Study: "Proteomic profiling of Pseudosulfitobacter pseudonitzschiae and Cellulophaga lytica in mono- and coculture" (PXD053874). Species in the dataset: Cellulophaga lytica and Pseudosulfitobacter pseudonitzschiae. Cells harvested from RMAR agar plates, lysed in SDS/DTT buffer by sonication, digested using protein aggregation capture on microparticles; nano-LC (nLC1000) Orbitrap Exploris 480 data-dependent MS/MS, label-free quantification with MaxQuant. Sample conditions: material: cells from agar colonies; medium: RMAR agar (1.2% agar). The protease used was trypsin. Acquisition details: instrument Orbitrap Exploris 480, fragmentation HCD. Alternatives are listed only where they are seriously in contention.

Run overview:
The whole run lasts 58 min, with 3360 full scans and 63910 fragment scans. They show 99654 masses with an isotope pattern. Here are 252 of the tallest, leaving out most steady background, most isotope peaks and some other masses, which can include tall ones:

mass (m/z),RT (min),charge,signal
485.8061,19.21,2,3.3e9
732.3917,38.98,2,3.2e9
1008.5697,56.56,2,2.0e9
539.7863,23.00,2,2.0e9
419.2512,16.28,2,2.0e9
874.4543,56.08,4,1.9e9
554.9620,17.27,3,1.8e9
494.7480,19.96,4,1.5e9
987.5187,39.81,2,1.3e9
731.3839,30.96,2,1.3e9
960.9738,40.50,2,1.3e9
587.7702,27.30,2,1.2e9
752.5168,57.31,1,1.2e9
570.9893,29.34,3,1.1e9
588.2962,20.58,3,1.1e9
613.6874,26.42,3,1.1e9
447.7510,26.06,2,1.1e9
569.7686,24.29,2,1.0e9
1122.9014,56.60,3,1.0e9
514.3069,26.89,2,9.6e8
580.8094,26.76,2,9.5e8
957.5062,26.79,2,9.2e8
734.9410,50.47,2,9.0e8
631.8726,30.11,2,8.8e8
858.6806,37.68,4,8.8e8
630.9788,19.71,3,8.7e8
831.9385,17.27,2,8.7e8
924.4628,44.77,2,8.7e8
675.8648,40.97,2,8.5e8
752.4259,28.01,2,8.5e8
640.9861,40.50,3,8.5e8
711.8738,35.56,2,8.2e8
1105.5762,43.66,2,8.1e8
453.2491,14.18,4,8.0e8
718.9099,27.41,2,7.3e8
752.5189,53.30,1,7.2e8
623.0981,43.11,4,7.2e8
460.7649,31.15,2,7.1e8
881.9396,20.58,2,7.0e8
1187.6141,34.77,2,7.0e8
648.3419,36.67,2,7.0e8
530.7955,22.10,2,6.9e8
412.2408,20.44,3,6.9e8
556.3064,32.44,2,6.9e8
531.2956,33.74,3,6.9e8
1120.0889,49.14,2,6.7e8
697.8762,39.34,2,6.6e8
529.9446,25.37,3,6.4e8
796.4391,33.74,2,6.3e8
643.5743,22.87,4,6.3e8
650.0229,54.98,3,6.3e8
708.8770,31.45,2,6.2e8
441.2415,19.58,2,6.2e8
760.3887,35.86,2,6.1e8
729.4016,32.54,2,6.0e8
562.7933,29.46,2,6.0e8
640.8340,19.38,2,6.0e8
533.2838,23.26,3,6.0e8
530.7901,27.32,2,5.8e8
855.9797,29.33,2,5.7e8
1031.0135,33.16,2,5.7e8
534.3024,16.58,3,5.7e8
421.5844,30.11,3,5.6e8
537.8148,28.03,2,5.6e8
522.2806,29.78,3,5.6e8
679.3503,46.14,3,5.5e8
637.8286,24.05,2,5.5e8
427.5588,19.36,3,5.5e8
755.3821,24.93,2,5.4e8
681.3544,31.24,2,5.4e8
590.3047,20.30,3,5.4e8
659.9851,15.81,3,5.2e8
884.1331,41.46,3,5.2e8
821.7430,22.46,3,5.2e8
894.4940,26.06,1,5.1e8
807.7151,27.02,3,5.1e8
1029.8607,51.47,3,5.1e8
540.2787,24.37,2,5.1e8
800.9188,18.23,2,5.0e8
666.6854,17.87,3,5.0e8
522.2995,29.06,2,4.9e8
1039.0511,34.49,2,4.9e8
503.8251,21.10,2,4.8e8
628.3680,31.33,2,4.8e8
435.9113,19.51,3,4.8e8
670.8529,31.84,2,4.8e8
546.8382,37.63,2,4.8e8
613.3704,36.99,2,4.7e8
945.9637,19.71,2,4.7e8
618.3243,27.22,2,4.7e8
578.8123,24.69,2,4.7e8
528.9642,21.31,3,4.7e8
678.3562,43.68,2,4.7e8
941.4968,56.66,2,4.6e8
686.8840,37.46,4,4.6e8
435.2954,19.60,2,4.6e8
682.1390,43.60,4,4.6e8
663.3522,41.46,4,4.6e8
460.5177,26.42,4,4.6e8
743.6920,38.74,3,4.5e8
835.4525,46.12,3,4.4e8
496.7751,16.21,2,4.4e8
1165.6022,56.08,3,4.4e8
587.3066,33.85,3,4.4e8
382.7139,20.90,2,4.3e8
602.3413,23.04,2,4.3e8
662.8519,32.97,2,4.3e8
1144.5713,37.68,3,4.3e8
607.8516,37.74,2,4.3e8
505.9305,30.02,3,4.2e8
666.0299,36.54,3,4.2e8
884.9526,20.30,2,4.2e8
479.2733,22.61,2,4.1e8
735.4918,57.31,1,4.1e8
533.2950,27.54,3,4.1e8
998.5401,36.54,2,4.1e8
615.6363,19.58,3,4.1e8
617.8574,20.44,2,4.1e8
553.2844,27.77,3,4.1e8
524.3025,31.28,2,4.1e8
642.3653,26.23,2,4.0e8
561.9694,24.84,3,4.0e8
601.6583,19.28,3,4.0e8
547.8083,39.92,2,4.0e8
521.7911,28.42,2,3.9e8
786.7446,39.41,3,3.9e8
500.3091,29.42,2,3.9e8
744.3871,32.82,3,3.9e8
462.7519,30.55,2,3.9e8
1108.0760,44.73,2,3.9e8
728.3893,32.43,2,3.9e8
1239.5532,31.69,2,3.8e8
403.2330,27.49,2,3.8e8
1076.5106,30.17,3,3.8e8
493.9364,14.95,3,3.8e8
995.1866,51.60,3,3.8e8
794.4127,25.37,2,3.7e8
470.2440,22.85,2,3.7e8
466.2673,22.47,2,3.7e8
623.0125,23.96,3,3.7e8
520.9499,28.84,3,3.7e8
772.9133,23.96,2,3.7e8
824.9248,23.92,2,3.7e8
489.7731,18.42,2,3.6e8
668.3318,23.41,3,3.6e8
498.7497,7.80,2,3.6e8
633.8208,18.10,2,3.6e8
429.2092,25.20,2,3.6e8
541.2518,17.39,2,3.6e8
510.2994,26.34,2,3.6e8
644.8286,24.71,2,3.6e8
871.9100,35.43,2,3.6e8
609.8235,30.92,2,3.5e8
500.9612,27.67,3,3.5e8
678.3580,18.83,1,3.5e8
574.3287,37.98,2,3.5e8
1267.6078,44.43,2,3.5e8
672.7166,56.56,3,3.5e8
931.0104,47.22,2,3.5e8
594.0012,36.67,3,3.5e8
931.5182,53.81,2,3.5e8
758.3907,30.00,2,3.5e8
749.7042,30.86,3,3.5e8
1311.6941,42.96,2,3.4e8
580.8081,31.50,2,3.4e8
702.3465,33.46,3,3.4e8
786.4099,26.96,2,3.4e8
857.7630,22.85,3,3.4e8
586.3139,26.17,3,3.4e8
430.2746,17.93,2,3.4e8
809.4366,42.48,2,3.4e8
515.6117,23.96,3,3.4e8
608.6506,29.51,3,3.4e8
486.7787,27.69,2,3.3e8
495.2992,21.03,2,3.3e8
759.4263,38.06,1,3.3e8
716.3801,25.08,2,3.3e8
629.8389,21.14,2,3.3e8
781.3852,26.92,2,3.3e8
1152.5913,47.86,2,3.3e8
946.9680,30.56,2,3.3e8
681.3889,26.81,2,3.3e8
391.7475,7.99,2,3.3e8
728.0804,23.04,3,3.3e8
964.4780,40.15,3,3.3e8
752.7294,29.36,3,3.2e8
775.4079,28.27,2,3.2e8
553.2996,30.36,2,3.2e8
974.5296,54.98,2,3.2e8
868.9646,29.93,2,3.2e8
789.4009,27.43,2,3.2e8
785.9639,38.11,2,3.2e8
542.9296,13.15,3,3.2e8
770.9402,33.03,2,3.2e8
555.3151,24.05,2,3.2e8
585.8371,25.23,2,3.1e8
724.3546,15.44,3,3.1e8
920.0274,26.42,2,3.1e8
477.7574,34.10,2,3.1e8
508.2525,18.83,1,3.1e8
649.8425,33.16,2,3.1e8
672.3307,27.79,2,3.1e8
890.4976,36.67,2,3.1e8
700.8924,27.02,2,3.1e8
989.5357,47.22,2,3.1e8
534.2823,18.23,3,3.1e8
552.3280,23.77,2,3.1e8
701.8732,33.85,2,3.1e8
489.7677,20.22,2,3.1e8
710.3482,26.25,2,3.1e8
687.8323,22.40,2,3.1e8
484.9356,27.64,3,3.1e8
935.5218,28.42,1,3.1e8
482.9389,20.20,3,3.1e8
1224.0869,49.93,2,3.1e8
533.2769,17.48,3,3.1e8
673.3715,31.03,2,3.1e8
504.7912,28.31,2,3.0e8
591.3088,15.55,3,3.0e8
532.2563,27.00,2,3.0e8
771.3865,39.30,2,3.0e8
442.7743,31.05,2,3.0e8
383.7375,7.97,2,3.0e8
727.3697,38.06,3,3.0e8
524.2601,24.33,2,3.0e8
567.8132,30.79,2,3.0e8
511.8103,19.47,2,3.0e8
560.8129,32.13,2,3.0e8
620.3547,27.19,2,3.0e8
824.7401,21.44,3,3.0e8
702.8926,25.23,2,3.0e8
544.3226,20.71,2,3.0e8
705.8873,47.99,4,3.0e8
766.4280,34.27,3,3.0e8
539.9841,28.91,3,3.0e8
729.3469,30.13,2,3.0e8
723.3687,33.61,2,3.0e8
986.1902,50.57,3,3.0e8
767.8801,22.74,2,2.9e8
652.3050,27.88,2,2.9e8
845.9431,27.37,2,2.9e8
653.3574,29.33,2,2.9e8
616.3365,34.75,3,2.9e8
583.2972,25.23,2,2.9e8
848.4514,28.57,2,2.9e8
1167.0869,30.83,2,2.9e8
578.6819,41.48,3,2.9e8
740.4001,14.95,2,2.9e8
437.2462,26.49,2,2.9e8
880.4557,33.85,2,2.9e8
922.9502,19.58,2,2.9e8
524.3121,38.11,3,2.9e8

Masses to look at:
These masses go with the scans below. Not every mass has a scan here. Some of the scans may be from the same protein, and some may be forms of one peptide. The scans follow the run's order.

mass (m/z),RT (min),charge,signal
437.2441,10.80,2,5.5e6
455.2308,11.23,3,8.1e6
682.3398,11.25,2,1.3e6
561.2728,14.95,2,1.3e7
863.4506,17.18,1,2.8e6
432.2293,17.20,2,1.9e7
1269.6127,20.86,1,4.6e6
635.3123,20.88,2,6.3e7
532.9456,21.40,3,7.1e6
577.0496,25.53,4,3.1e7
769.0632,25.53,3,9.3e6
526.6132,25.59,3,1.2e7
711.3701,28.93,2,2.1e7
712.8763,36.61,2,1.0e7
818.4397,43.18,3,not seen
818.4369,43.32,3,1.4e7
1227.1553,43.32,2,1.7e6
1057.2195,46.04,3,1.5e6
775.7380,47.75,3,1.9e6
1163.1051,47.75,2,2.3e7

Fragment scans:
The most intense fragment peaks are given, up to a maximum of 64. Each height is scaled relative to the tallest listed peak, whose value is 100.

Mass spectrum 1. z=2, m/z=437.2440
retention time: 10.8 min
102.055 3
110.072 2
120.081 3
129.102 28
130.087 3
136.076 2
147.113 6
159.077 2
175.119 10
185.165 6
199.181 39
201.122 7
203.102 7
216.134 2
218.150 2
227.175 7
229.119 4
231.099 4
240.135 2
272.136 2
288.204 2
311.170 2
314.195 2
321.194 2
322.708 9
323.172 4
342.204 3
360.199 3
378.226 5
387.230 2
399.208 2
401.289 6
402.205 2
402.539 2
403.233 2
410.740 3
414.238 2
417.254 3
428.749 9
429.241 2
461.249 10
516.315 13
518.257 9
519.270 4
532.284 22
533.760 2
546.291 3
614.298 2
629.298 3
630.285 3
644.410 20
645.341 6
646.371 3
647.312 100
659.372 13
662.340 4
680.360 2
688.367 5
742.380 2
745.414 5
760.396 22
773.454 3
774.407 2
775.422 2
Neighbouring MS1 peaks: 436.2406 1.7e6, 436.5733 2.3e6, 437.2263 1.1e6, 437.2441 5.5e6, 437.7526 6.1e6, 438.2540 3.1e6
Candidate: IIDATANR (0.99)
Source protein: Beta-ketoacyl-[acyl-carrier-protein] synthase III (fabH, F0RGR7)
Peak annotations: 175.119 y1, 199.181 a2, 201.122 int ID-CO, 227.175 b2, 229.119 int ID, 272.136 y2-NH3, 342.204 b3, 360.199 y3, 461.249 y4, 532.284 y5, 629.298 y6-H2O, 630.285 y6-NH3, 647.312 y6, 742.380 y7-H2O, 760.396 y7

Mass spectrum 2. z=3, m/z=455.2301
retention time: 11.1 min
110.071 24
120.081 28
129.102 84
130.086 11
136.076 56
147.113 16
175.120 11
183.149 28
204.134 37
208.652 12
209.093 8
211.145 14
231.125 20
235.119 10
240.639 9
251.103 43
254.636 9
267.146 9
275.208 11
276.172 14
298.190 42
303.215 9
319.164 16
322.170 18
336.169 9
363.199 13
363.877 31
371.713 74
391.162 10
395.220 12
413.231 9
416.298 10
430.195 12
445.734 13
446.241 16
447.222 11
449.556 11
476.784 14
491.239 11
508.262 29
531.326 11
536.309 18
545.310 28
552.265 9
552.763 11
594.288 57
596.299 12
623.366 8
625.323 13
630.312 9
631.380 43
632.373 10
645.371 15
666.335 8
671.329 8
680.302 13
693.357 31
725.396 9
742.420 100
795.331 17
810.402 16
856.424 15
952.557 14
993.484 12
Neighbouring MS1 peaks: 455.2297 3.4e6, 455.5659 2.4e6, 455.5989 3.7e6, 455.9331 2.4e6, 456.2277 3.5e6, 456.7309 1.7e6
Candidate: NKQHYVFQDGK (0.99)
Source protein: Beta-ketoacyl-[acyl-carrier-protein] synthase III (fabH, F0RGR7)
Peak annotations: 110.071 immonium H, 120.081 immonium F, 129.102 y1-H2O, 130.086 y1-NH3, 136.076 immonium Y, 147.113 y1, 204.134 y2, 254.636 b4^2, 319.164 y3, 336.169 b5^2, 391.162 int FQD, 430.195 y4-NH3, 447.222 y4, 449.556 prec-NH3^3, 491.239 b4-NH3, 508.262 b4, 552.265 y9-H2O^2, 552.763 y9-NH3^2, 594.288 y5, 625.323 y10^2, 671.329 b5, 693.357 y6, 856.424 y7, 993.484 y8

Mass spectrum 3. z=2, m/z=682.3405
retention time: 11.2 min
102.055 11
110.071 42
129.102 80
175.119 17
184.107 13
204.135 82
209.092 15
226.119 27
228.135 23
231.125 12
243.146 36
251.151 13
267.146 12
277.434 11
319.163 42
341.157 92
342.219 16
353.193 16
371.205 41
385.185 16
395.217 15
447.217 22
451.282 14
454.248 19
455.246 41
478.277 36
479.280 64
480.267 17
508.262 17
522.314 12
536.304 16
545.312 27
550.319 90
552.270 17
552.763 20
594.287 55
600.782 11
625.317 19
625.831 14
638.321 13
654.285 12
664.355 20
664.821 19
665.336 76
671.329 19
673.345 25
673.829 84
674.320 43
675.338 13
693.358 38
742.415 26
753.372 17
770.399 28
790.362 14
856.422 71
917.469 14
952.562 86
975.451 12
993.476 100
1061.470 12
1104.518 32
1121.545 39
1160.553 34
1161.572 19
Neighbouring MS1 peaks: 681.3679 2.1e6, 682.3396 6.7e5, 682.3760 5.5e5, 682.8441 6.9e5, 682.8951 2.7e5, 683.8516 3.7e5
The same neutral mass as scan 2, in a different charge state and at about the same time. The peaks in common include that scan's y2, y3, y4, y5, y6, y7, y8 and y10^2.
Candidate: NKQHYVFQDGK (0.99)
Source protein: Beta-ketoacyl-[acyl-carrier-protein] synthase III (fabH, F0RGR7)
Peak annotations: 110.071 immonium H, 129.102 y1-H2O, 204.135 y2, 226.119 b2-NH3, 243.146 b2, 319.163 y3, 353.193 b3-H2O, 371.205 b3, 447.217 y4, 480.267 a4, 508.262 b4, 552.270 y9-H2O^2, 552.763 y9-NH3^2, 594.287 y5, 600.782 b10-NH3^2, 625.317 y10^2, 671.329 b5, 673.345 prec-H2O^2, 673.829 prec-NH3^2, 675.338 y6-H2O, 693.358 y6, 753.372 b6-NH3, 770.399 b6, 856.422 y7, 917.469 b7, 993.476 y8, 1104.518 y9-NH3, 1121.545 y9, 1160.553 b9

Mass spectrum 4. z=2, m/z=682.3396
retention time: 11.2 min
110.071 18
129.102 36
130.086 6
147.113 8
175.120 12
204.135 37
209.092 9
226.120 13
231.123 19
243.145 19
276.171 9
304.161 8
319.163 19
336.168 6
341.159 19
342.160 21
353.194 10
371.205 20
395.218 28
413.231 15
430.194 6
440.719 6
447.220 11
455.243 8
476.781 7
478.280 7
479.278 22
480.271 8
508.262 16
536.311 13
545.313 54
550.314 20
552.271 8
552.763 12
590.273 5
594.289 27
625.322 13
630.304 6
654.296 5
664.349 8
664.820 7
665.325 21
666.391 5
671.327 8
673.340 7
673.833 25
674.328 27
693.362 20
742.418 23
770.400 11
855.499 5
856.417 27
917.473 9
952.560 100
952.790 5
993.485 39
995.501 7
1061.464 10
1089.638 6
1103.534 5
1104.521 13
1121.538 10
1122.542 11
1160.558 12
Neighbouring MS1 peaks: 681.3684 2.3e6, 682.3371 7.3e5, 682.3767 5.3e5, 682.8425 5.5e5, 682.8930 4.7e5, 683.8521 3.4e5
Same precursor as scan 3 and at about the same time. Recurring here: that scan's y3, y4, y5, y6, y7, y8, y9 and y10^2.
Candidate: NKQHYVFQDGK (0.90)
Source protein: Beta-ketoacyl-[acyl-carrier-protein] synthase III (fabH, F0RGR7)
Peak annotations: 110.071 immonium H, 129.102 y1-H2O, 130.086 y1-NH3, 147.113 y1, 204.135 y2, 226.120 b2-NH3, 243.145 b2, 319.163 y3, 336.168 b5^2, 353.194 b3-H2O, 371.205 b3, 430.194 y4-NH3, 447.220 y4, 480.271 a4, 508.262 b4, 552.271 y9-H2O^2, 552.763 y9-NH3^2, 594.289 y5, 625.322 y10^2, 654.296 b5-NH3, 671.327 b5, 673.340 prec-H2O^2, 673.833 prec-NH3^2, 693.362 y6, 770.400 b6, 856.417 y7, 917.473 b7, 993.485 y8, 1103.534 y9-H2O, 1104.521 y9-NH3, 1121.538 y9, 1122.542 y9 isotope, 1160.558 b9

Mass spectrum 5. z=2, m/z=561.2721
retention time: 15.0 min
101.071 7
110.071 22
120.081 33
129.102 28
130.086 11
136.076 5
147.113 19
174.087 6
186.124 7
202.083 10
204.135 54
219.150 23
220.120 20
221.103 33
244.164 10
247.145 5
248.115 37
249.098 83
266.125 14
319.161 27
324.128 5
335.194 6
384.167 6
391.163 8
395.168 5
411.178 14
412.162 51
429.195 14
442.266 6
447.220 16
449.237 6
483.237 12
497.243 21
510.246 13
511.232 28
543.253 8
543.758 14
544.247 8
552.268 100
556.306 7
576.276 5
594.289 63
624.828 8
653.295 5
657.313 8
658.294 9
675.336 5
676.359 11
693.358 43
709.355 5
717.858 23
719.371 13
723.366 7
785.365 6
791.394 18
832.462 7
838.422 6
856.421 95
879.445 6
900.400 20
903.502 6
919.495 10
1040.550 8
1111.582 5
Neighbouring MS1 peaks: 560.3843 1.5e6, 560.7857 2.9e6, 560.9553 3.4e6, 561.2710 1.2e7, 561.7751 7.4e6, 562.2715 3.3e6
Against scan 4, this peptide measures about 242.13 Da lighter. Recurring here: that scan's y1, y2, y3, y4, y5, y6 and y7. Moved by the same mass: that scan's b4 to 266.125 (b2 here).
Candidate: QHYVFQDGK (0.99)
Source protein: Beta-ketoacyl-[acyl-carrier-protein] synthase III (fabH, F0RGR7)
Peak annotations: 101.071 a1, 110.071 immonium H, 120.081 immonium F, 129.102 y1-H2O, 130.086 y1-NH3, 136.076 immonium Y, 147.113 y1, 186.124 y2-H2O, 204.135 y2, 219.150 int VF-CO, 247.145 int VF, 248.115 b2-H2O, 249.098 b2-NH3, 266.125 b2, 319.161 y3, 391.163 int FQD, 411.178 b3-H2O, 412.162 b3-NH3, 447.220 y4, 497.243 y8^2, 510.246 b4-H2O, 511.232 b4-NH3, 552.268 prec-H2O^2, 576.276 y5-H2O, 594.289 y5, 657.313 b5-H2O, 658.294 b5-NH3, 693.358 y6, 856.421 y7, 900.400 b7-H2O
Likely also present: NSSLYNPTPK/2 at m/z 560.79, with 202.083 b2, 244.164 y2, 442.266 y4, 556.306 y5, 719.371 y6, 832.462 y7, 919.495 y8

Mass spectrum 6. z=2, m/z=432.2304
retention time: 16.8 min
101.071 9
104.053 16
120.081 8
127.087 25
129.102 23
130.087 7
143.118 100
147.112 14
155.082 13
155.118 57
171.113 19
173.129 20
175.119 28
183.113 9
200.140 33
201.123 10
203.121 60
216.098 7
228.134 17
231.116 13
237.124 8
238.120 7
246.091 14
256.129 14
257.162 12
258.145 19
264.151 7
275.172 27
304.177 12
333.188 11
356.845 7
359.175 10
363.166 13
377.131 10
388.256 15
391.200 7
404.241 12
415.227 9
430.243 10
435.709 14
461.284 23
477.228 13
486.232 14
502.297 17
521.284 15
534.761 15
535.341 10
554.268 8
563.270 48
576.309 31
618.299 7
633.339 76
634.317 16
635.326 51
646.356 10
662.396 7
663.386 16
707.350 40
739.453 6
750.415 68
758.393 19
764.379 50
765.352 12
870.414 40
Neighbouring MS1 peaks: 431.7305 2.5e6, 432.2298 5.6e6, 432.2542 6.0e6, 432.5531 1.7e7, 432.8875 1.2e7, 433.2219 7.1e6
Candidate: VMMNIQK (0.99)
Source protein: Beta-ketoacyl-[acyl-carrier-protein] synthase III (fabH, F0RGR7)
Peak annotations: 101.071 immonium Q, 104.053 immonium M, 129.102 y1-H2O, 130.087 y1-NH3, 147.112 y1, 203.121 a2, 231.116 b2, 257.162 y2-H2O, 258.145 y2-NH3, 275.172 y2, 359.175 int MNI, 377.131 int MMN, 388.256 y3, 502.297 y4, 633.339 y5, 764.379 y6
Likely also present: GIGPTYMDKTGR/3 at m/z 432.55, with 171.113 b2, 175.119 y1, 228.134 b3, 333.188 y3, 461.284 y4, 576.309 y5, 707.350 y6, 870.414 y7

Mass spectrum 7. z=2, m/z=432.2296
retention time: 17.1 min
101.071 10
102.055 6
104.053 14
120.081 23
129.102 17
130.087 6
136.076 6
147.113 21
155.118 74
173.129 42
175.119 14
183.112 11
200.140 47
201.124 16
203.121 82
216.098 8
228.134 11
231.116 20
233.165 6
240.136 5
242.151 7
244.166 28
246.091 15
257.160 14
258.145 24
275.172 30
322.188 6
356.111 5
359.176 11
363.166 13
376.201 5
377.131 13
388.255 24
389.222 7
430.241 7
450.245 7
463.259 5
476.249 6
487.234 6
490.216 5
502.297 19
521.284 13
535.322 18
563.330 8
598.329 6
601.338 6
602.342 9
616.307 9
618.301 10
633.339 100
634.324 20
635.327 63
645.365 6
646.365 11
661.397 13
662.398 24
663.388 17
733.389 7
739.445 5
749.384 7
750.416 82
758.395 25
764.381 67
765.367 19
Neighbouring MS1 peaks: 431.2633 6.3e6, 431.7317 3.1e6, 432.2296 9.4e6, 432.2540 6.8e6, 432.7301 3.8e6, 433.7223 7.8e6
Same precursor as scan 6 and at about the same time. The peaks in common include that scan's b2, y1, y2, y3, y4, y5 and y6.
Candidate: VMMNIQK (0.99)
Source protein: Beta-ketoacyl-[acyl-carrier-protein] synthase III (fabH, F0RGR7)
Peak annotations: 101.071 immonium Q, 104.053 immonium M, 129.102 y1-H2O, 130.087 y1-NH3, 147.113 y1, 203.121 a2, 231.116 b2, 257.160 y2-H2O, 258.145 y2-NH3, 275.172 y2, 359.176 int MNI, 377.131 int MMN, 388.255 y3, 487.234 int MNIQ, 490.216 int MMNI, 502.297 y4, 616.307 y5-NH3, 633.339 y5, 764.381 y6

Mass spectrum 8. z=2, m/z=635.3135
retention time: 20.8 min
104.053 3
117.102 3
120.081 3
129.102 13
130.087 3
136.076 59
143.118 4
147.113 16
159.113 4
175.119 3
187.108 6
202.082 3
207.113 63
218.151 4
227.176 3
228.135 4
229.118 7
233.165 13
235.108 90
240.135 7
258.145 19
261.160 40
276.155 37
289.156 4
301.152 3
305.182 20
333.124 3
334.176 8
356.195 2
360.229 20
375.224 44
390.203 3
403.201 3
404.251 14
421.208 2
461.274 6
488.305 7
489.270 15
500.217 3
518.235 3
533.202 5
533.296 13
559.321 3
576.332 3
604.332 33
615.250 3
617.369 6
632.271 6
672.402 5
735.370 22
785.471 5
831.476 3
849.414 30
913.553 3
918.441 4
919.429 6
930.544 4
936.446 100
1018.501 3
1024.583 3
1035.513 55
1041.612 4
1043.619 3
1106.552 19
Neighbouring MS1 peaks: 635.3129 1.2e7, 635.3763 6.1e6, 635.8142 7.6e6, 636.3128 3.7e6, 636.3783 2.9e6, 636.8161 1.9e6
Candidate: YAVSNMAEVSAK (0.99)
Source protein: Beta-ketoacyl-[acyl-carrier-protein] synthase III (fabH, F0RGR7)
Peak annotations: 104.053 immonium M, 129.102 y1-H2O, 130.087 y1-NH3, 136.076 immonium Y, 147.113 y1, 159.113 int VS-CO, 187.108 int VS, 202.082 int SN, 207.113 a2, 218.151 y2, 229.118 int EV, 235.108 b2, 240.135 int AVS-H2O, 258.145 int AVS, 301.152 int VSN, 305.182 y3, 333.124 int SNM, 334.176 b3, 403.201 b4-H2O, 404.251 y4, 421.208 b4, 533.296 y5, 604.332 y6, 735.370 y7, 849.414 y8, 918.441 y9-H2O, 936.446 y9, 1035.513 y10, 1106.552 y11

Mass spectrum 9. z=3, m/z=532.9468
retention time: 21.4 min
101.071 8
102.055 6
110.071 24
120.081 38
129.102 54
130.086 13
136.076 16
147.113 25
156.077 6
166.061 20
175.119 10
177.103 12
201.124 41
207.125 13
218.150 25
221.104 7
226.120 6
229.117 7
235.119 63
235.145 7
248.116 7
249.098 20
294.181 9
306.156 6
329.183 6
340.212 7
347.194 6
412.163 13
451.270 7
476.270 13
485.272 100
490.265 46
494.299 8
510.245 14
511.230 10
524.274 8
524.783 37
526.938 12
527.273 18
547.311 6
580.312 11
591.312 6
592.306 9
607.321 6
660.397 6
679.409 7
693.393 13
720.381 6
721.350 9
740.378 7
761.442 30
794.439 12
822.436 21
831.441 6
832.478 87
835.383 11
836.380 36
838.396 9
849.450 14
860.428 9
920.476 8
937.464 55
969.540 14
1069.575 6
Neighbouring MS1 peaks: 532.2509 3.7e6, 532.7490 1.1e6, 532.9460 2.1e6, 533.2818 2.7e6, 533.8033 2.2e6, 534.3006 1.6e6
Against scan 5, this peptide measures about 475.29 Da heavier. The peaks in common include that scan's y1. Shifted by that mass: that scan's y2 to 679.409 (y6 here), y3 to 794.439 (y7 here), y5 to 1069.575 (y9 here).
Candidate: QHYVFQDGKTVFK (0.99)
Source protein: Beta-ketoacyl-[acyl-carrier-protein] synthase III (fabH, F0RGR7)
Peak annotations: 101.071 a1, 110.071 immonium H, 120.081 immonium F, 129.102 y1-H2O, 130.086 y1-NH3, 136.076 immonium Y, 147.113 y1, 248.116 b2-H2O, 249.098 b2-NH3, 294.181 y2, 340.212 y6^2, 412.163 b3-NH3, 494.299 y4, 510.245 b4-H2O, 511.230 b4-NH3, 526.938 prec-H2O^3, 527.273 prec-NH3^3, 679.409 y6, 794.439 y7, 1069.575 y9

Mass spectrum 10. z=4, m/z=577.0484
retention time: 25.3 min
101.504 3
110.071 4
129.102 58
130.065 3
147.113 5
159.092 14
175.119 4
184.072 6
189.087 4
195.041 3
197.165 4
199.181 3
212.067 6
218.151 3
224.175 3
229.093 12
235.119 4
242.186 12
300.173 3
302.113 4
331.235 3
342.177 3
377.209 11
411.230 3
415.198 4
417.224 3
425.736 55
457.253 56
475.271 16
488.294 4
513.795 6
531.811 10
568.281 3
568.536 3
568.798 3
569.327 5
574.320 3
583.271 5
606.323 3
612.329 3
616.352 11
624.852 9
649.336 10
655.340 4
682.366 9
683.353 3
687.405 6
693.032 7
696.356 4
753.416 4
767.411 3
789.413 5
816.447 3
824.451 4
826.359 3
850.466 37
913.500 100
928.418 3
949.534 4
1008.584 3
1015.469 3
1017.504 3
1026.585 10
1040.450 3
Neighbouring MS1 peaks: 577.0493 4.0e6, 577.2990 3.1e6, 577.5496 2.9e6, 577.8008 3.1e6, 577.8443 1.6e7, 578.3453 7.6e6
Candidate: NNLEEKDVDWLVPHQANKR (0.99)
Source protein: Beta-ketoacyl-[acyl-carrier-protein] synthase III (fabH, F0RGR7)
Peak annotations: 110.071 immonium H, 159.092 immonium W, 175.119 y1, 212.067 b2-NH3, 229.093 b2, 342.177 b3, 377.209 y6^2, 415.198 int DWL, 417.224 y7-NH3^2, 425.736 y7^2, 475.271 y8^2, 488.294 y4, 531.811 y9^2, 612.329 y15^3, 616.352 y5, 624.852 y10^2, 655.340 y16^3, 682.366 y11^2, 693.032 y17^3, 753.416 y6, 789.413 y13^2, 826.359 b7-NH3, 850.466 y7, 949.534 y8, 1040.450 b9-NH3
Likely also present: KLPELQDIAK/2 at m/z 577.85, with 147.113 y1, 218.151 y2, 242.186 b2, 331.235 y3, 574.320 y5, 687.405 y6, 816.447 y7, 824.451 b7, 913.500 y8, 1026.585 y9

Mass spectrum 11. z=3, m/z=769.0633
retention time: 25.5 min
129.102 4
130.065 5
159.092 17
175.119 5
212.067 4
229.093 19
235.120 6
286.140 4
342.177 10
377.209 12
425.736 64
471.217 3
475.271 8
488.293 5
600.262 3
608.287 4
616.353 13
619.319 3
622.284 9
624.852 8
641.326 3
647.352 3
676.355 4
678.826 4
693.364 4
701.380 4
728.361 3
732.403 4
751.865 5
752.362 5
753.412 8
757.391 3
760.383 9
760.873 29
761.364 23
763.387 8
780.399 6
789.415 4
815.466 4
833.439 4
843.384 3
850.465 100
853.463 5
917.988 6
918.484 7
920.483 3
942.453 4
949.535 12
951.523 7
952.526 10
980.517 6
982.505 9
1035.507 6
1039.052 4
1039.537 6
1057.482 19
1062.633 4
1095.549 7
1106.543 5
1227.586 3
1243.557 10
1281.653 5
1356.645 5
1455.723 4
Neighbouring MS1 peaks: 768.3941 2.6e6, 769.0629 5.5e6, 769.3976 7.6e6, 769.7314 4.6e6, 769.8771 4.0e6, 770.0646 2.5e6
Same neutral mass as scan 10, at another charge and at about the same time. Shared peaks include scan 10's y6, y6^2, y7, y7^2, y8, y8^2, y10^2 and y13^2.
Candidate: NNLEEKDVDWLVPHQANKR (0.99)
Source protein: Beta-ketoacyl-[acyl-carrier-protein] synthase III (fabH, F0RGR7)
Peak annotations: 159.092 immonium W, 175.119 y1, 212.067 b2-NH3, 229.093 b2, 235.120 int PH, 342.177 b3, 377.209 y6^2, 425.736 y7^2, 471.217 b4, 475.271 y8^2, 488.293 y4, 600.262 b5, 616.353 y5, 622.284 b10^2, 624.852 y10^2, 676.355 int PHQANK, 678.826 b11^2, 728.361 b6, 753.412 y6, 763.387 prec-NH3^3, 789.415 y13^2, 833.439 y7-NH3, 843.384 b7, 850.465 y7, 853.463 y14^2, 917.988 y15^2, 918.484 y15^2 isotope, 942.453 b8, 949.535 y8, 982.505 y16^2, 1039.052 y17^2, 1057.482 b9, 1243.557 b10, 1356.645 b11, 1455.723 b12

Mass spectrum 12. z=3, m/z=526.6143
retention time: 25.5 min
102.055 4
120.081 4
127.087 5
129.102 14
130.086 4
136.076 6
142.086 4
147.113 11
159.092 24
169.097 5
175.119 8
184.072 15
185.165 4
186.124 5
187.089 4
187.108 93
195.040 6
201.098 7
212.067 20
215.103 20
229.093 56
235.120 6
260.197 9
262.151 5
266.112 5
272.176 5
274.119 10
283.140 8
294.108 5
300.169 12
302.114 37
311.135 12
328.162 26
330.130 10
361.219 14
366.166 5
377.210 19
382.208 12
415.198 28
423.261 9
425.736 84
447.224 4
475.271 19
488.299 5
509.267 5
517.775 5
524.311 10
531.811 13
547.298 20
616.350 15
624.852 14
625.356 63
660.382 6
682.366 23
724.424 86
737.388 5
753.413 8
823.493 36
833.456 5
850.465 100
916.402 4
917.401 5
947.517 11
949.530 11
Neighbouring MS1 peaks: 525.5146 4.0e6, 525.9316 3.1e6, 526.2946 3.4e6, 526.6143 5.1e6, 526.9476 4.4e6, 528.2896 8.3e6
Compared with scan 10, this peptide measures about 727.34 Da lighter. Recurring here: scan 10's y6^2, y7, y7^2, y8, y8^2, y9^2, y10^2 and y11^2.
Candidate: DVDWLVPHQANKR (0.99)
Source protein: Beta-ketoacyl-[acyl-carrier-protein] synthase III (fabH, F0RGR7)
Peak annotations: 159.092 immonium W, 175.119 y1, 187.108 a2, 215.103 b2, 235.120 int PH, 274.119 int DW-CO, 300.169 y5-NH3^2, 302.114 int DW, 330.130 b3, 377.210 y6^2, 415.198 int DWL, 425.736 y7^2, 475.271 y8^2, 488.299 y4, 531.811 y9^2, 616.350 y5, 624.852 y10^2, 682.366 y11^2, 753.413 y6, 850.465 y7, 949.530 y8
Likely also present: NNVVTTYLK/2 at m/z 526.29, with 147.113 y1, 229.093 b2, 260.197 y2, 328.162 b3, 423.261 y3, 524.311 y4, 625.356 y5, 724.424 y6, 823.493 y7

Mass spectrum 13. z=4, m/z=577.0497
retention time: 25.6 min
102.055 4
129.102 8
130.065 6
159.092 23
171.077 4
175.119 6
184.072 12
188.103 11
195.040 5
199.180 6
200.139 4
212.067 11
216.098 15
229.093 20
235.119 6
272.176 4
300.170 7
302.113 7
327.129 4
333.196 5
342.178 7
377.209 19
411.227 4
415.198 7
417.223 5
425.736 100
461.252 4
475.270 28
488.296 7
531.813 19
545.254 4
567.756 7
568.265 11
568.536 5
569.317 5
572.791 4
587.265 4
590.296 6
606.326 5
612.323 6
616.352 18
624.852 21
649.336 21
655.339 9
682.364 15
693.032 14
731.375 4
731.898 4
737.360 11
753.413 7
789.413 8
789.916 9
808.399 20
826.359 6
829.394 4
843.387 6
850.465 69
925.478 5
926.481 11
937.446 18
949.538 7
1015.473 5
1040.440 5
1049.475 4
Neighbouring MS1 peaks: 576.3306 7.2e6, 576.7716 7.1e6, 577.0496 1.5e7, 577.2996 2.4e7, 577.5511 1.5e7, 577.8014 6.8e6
Same neutral mass as scan 11, in a different charge state and at about the same time. Recurring here: scan 11's y6, y6^2, y7, y7^2, y8, y8^2, y10^2 and y13^2.
Candidate: NNLEEKDVDWLVPHQANKR (0.99)
Source protein: Beta-ketoacyl-[acyl-carrier-protein] synthase III (fabH, F0RGR7)
Peak annotations: 102.055 immonium E, 159.092 immonium W, 175.119 y1, 212.067 b2-NH3, 229.093 b2, 235.119 int PH, 300.170 y5-NH3^2, 302.113 int DW, 342.178 b3, 377.209 y6^2, 415.198 int DWL, 417.223 y7-NH3^2, 425.736 y7^2, 475.270 y8^2, 488.296 y4, 531.813 y9^2, 572.791 prec-NH3^4, 612.323 y15^3, 616.352 y5, 624.852 y10^2, 655.339 y16^3, 682.364 y11^2, 693.032 y17^3, 731.898 y12^2, 753.413 y6, 789.413 y13^2, 789.916 y13^2 isotope, 826.359 b7-NH3, 843.387 b7, 850.465 y7, 949.538 y8
Likely also present: NTEAFEQWK/2 at m/z 576.77, with 216.098 b2, 461.252 y3, 590.296 y4, 737.360 y5, 808.399 y6, 937.446 y7

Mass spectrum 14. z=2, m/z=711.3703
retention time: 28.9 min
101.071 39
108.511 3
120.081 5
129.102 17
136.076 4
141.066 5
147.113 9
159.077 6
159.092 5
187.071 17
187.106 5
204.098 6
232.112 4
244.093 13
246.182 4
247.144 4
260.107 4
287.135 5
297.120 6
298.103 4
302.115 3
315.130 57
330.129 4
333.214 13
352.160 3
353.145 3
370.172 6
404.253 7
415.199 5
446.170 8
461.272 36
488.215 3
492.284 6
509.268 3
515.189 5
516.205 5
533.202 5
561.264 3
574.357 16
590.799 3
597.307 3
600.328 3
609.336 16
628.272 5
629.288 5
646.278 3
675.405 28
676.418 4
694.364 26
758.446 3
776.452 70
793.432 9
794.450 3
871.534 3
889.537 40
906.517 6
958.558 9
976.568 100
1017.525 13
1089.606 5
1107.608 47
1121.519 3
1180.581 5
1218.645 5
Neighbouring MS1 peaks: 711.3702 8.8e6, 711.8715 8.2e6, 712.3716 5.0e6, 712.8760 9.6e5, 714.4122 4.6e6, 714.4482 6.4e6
Relative to scan 12, this peptide measures about 156.10 Da lighter. Recurring here: scan 12's b3. Shifted by that mass: scan 12's y6 to 597.307 (y5 here), y7 to 694.364 (y6 here), y8 to 793.432 (y7 here).
Candidate: DVDWLVPHQANK (0.90)
Source protein: Beta-ketoacyl-[acyl-carrier-protein] synthase III (fabH, F0RGR7)
Peak annotations: 101.071 immonium Q, 129.102 y1-H2O, 147.113 y1, 159.092 immonium W, 187.106 a2, 330.129 b3, 488.215 a4, 516.205 b4, 597.307 y5, 629.288 b5, 694.364 y6, 793.432 y7, 906.517 y8

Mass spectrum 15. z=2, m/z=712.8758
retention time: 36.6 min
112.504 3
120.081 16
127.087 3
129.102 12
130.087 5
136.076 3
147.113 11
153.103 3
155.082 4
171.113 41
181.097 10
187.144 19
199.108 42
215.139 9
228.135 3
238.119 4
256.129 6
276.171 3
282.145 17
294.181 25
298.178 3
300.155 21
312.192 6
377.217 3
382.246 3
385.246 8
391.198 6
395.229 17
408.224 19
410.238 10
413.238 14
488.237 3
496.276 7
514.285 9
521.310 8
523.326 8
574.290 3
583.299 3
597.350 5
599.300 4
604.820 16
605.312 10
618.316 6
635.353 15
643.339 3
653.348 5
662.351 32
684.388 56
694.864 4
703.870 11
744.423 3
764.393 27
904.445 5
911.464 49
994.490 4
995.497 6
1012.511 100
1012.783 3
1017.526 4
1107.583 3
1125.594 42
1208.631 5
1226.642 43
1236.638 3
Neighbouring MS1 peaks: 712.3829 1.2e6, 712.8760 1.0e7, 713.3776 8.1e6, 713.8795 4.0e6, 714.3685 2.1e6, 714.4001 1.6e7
Candidate: TPTLTFENLNFK (0.99)
Source protein: Uncharacterized protein (Celly_1714, F0RBB6)
Peak annotations: 120.081 immonium F, 129.102 y1-H2O, 130.087 y1-NH3, 147.113 y1, 171.113 a2, 181.097 b2-H2O, 187.144 int TL-CO, 199.108 b2, 215.139 int TL, 228.135 int NL, 276.171 y2-H2O, 282.145 b3-H2O, 294.181 y2, 300.155 b3, 312.192 int PTL, 385.246 a4, 391.198 y3-NH3, 395.229 b4-H2O, 408.224 y3, 413.238 b4, 496.276 b5-H2O, 514.285 b5, 521.310 y4, 604.820 y10-H2O^2, 605.312 y10-NH3^2, 635.353 y5, 643.339 b6-H2O, 653.348 y11-H2O^2, 662.351 y11^2, 703.870 prec-H2O^2, 764.393 y6, 904.445 b8, 911.464 y7, 994.490 y8-H2O, 1012.511 y8, 1017.526 b9, 1107.583 y9-H2O, 1125.594 y9, 1208.631 y10-H2O, 1226.642 y10

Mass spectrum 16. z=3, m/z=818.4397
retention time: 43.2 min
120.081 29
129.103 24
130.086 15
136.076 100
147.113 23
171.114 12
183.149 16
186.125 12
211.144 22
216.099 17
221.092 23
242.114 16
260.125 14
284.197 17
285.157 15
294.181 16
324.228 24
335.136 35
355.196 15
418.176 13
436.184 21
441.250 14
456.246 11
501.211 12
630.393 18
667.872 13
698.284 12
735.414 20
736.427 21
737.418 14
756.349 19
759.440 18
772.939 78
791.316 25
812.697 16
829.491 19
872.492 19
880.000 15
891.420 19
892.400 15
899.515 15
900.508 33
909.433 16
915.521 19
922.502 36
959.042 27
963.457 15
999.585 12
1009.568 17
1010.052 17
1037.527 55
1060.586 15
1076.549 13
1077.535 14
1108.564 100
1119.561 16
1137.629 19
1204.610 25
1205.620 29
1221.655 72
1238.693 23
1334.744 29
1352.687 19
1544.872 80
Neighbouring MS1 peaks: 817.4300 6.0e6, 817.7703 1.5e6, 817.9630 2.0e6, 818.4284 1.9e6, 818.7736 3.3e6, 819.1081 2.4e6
Candidate: YGNTTSATLPLLLADYENQLKK (0.99)
Source protein: Beta-ketoacyl-[acyl-carrier-protein] synthase III (fabH, F0RGR7)
Peak annotations: 129.103 y1-H2O, 130.086 y1-NH3, 136.076 immonium Y, 147.113 y1, 183.149 int LP-CO, 211.144 int LP, 216.099 int NT, 221.092 b2, 242.114 int TSA-H2O, 260.125 int TSA, 324.228 int LPL, 335.136 b3, 418.176 b4-H2O, 436.184 b4, 630.393 y5, 667.872 y11^2, 759.440 y6, 772.939 y13^2, 829.491 y14^2, 880.000 y15^2, 891.420 b9-H2O, 892.400 b9-NH3, 909.433 b9, 915.521 y16^2, 922.502 y7, 959.042 y17^2, 1009.568 y18^2, 1037.527 y8, 1108.564 y9, 1119.561 b11, 1204.610 y10-NH3, 1205.620 y10-NH3 isotope, 1221.655 y10, 1334.744 y11, 1544.872 y13

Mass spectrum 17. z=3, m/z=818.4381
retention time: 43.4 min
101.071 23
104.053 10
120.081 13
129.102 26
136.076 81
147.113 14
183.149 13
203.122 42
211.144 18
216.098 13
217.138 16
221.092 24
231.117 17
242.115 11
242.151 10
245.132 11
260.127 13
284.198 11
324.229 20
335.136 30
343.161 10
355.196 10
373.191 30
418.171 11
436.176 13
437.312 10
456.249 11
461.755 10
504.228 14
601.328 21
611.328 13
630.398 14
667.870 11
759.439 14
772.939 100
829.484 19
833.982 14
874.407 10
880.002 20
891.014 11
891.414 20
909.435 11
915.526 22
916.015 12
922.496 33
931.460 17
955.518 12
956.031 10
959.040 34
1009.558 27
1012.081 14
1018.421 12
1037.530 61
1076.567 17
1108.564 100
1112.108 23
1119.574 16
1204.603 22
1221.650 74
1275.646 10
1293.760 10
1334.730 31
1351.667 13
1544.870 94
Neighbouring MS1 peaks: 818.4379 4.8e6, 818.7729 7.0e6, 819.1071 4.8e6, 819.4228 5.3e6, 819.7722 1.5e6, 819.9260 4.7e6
The same precursor as scan 16 and at about the same time. The peaks in common include that scan's y11^2, y13, y13^2, y14^2, y15^2, y16^2, y17^2 and y18^2.
Candidate: YGNTTSATLPLLLADYENQLKK (0.99)
Source protein: Beta-ketoacyl-[acyl-carrier-protein] synthase III (fabH, F0RGR7)
Peak annotations: 101.071 immonium Q, 129.102 y1-H2O, 136.076 immonium Y, 147.113 y1, 183.149 int LP-CO, 211.144 int LP, 216.098 int NT, 221.092 b2, 242.115 int TSA-H2O, 242.151 int QL, 260.127 int TSA, 324.229 int LPL, 335.136 b3, 418.171 b4-H2O, 437.312 int LPLL, 461.755 y7^2, 611.328 y10^2, 630.398 y5, 667.870 y11^2, 759.439 y6, 772.939 y13^2, 829.484 y14^2, 880.002 y15^2, 891.414 b9-H2O, 909.435 b9, 915.526 y16^2, 922.496 y7, 959.040 y17^2, 1009.558 y18^2, 1037.530 y8, 1108.564 y9, 1119.574 b11, 1221.650 y10, 1334.730 y11, 1544.870 y13

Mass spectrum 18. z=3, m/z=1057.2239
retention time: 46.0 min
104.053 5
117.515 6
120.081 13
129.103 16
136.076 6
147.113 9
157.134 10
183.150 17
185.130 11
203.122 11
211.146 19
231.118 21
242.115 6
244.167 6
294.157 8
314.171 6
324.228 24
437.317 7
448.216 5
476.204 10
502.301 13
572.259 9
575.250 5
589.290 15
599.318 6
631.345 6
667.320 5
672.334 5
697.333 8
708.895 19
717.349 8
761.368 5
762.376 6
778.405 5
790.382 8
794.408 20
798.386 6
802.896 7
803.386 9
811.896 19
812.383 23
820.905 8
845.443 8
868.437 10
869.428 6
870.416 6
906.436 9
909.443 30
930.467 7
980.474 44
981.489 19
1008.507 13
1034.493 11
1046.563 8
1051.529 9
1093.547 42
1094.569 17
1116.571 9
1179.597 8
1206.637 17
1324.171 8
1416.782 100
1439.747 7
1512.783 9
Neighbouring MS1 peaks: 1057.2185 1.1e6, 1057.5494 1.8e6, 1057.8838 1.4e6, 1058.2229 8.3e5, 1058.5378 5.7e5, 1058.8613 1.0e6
Candidate: VMMNIQKYGNTTSATLPLLLADYENQLK (0.90)
Source protein: Beta-ketoacyl-[acyl-carrier-protein] synthase III (fabH, F0RGR7)
Peak annotations: 104.053 immonium M, 129.103 y1-H2O, 136.076 immonium Y, 147.113 y1, 157.134 int LA-CO, 183.150 int LP-CO, 185.130 int LA, 203.122 a2, 211.146 int LP, 231.118 b2, 324.228 int LPL, 437.317 int LPLL, 476.204 b4, 502.301 y4, 572.259 b5-NH3, 589.290 b5, 631.345 y5, 708.895 y12^2, 717.349 b6, 761.368 b14-H2O^2, 794.408 y6, 811.896 b15-H2O^2, 812.383 b15-NH3^2, 820.905 b15^2, 845.443 b7, 868.437 b16-H2O^2, 909.443 y7, 980.474 y8, 1008.507 b8, 1206.637 y10, 1416.782 y12

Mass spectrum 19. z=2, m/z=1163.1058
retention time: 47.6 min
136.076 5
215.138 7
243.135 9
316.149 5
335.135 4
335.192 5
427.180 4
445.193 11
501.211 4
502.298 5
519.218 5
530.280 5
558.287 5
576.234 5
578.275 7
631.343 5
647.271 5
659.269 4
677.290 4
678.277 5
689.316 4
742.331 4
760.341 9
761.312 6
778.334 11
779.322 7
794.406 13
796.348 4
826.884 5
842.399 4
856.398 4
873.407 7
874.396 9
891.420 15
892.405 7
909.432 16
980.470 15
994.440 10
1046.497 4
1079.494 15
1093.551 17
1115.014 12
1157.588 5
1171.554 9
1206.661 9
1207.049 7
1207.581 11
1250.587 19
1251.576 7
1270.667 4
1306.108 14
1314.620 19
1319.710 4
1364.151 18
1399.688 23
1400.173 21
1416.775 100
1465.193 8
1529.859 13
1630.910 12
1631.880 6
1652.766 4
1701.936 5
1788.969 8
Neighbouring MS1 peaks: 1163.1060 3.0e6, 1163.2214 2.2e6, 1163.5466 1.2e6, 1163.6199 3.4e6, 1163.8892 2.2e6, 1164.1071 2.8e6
Relative to scan 17, this peptide measures about 128.10 Da lighter. Shared peaks include scan 17's b3 and b9. Shifted by that mass: that scan's y5 to 502.298 (y4 here), y6 to 631.343 (y5 here), y7 to 794.406 (y6 here), y9 to 980.470 (y8 here), y10 to 1093.551 (y9 here).
Candidate: YGNTTSATLPLLLADYENQLK (0.99)
Source protein: Beta-ketoacyl-[acyl-carrier-protein] synthase III (fabH, F0RGR7)
Peak annotations: 136.076 immonium Y, 215.138 int TL, 335.135 b3, 502.298 y4, 519.218 b5-H2O, 631.343 y5, 677.290 b7-H2O, 678.277 b7-NH3, 778.334 b8-H2O, 779.322 b8-NH3, 794.406 y6, 796.348 b8, 891.420 b9-H2O, 892.405 b9-NH3, 909.432 b9, 980.470 y8, 1093.551 y9, 1319.710 y11, 1416.775 b14, 1529.859 y13, 1630.910 y14, 1701.936 y15, 1788.969 y16

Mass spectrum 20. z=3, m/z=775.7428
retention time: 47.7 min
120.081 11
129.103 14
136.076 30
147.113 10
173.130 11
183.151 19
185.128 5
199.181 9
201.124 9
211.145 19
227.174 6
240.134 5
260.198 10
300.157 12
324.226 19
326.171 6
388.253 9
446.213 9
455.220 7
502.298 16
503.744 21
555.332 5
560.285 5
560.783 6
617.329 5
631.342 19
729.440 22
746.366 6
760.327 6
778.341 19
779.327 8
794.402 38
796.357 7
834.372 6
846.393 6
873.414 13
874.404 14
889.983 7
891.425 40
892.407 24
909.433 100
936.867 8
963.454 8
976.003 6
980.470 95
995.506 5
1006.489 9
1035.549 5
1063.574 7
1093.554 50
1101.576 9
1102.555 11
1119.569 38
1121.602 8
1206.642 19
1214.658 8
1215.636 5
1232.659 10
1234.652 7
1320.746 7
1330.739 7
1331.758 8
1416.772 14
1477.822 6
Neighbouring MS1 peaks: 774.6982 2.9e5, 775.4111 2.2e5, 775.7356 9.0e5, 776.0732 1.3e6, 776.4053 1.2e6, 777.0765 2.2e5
Same neutral mass as scan 19, in a different charge state and at about the same time. The peaks in common include that scan's b8, b9, b14, y4, y5, y6, y8 and y9.
Candidate: YGNTTSATLPLLLADYENQLK (0.99)
Source protein: Beta-ketoacyl-[acyl-carrier-protein] synthase III (fabH, F0RGR7)
Peak annotations: 129.103 y1-H2O, 136.076 immonium Y, 147.113 y1, 183.151 int LP-CO, 185.128 int LA, 199.181 int LL-CO, 211.145 int LP, 227.174 int LL, 260.198 y2, 300.157 int LAD, 324.226 int LPL, 388.253 y3, 446.213 y7-H2O^2, 455.220 y7^2, 502.298 y4, 631.342 y5, 778.341 b8-H2O, 779.327 b8-NH3, 794.402 y6, 796.357 b8, 891.425 b9-H2O, 892.407 b9-NH3, 909.433 b9, 980.470 y8, 1006.489 b10, 1093.554 y9, 1119.569 b11, 1206.642 y10, 1215.636 b12-NH3, 1232.659 b12, 1416.772 b14

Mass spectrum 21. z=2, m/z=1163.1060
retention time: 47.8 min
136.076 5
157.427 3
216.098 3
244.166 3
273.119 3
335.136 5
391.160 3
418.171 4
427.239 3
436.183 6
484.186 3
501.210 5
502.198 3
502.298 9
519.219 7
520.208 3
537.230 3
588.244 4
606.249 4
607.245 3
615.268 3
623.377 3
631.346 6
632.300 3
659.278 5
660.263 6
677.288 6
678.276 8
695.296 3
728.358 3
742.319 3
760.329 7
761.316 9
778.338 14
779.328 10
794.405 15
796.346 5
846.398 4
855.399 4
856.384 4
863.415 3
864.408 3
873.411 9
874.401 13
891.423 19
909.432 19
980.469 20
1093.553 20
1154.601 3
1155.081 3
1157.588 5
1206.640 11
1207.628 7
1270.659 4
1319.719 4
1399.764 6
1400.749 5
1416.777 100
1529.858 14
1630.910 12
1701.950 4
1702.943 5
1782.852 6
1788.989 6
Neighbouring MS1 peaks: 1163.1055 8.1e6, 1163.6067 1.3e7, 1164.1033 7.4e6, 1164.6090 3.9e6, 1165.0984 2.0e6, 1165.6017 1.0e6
The same precursor as scan 19 and at about the same time. The peaks in common include that scan's y6, y8, y9, y11, y13, y14, y15 and y16.
Candidate: YGNTTSATLPLLLADYENQLK (0.99)
Source protein: Beta-ketoacyl-[acyl-carrier-protein] synthase III (fabH, F0RGR7)
Peak annotations: 136.076 immonium Y, 216.098 int NT, 273.119 int GNT, 335.136 b3, 418.171 b4-H2O, 436.183 b4, 502.298 y4, 519.219 b5-H2O, 520.208 b5-NH3, 537.230 b5, 606.249 b6-H2O, 623.377 int PLLLAD, 631.346 y5, 677.288 b7-H2O, 678.276 b7-NH3, 695.296 b7, 778.338 b8-H2O, 779.328 b8-NH3, 794.405 y6, 796.346 b8, 891.423 b9-H2O, 909.432 b9, 980.469 y8, 1093.553 y9, 1154.601 prec-NH3^2, 1206.640 y10, 1319.719 y11, 1399.764 b14-NH3, 1416.777 b14, 1529.858 y13, 1630.910 y14, 1701.950 y15, 1702.943 y15 isotope, 1788.989 y16

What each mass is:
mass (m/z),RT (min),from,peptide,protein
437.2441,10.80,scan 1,IIDATANR,fabH
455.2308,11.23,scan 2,NKQHYVFQDGK,fabH
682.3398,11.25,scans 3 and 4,NKQHYVFQDGK,fabH
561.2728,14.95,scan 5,QHYVFQDGK,fabH
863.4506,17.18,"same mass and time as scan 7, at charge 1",VMMNIQK,fabH
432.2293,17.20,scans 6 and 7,VMMNIQK,fabH
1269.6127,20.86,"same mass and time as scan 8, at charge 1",YAVSNMAEVSAK,fabH
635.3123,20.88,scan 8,YAVSNMAEVSAK,fabH
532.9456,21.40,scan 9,QHYVFQDGKTVFK,fabH
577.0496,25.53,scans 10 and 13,NNLEEKDVDWLVPHQANKR,fabH
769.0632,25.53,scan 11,NNLEEKDVDWLVPHQANKR,fabH
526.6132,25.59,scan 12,DVDWLVPHQANKR,fabH
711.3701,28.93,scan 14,DVDWLVPHQANK,fabH
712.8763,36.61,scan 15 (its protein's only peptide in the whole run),TPTLTFENLNFK,Uncharacterized protein (F0RBB6) (rests on one peptide)
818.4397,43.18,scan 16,YGNTTSATLPLLLADYENQLKK,fabH
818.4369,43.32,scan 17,YGNTTSATLPLLLADYENQLKK,fabH
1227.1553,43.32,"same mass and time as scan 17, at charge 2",YGNTTSATLPLLLADYENQLKK,fabH
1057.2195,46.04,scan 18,VMMNIQKYGNTTSATLPLLLADYENQLK,fabH
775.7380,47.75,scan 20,YGNTTSATLPLLLADYENQLK,fabH
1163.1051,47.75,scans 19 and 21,YGNTTSATLPLLLADYENQLK,fabH

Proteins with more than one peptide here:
- Scans 1, 2, 3, 4, 5, 6, 7, 8, 9, 10, 11, 12, 13, 14, 16, 17, 18, 19, 20 and 21: 12 peptides of Beta-ketoacyl-[acyl-carrier-protein] synthase III (fabH, F0RGR7). These scans cover residues 212-238, 243-269 and 277-305 of its 331 residues.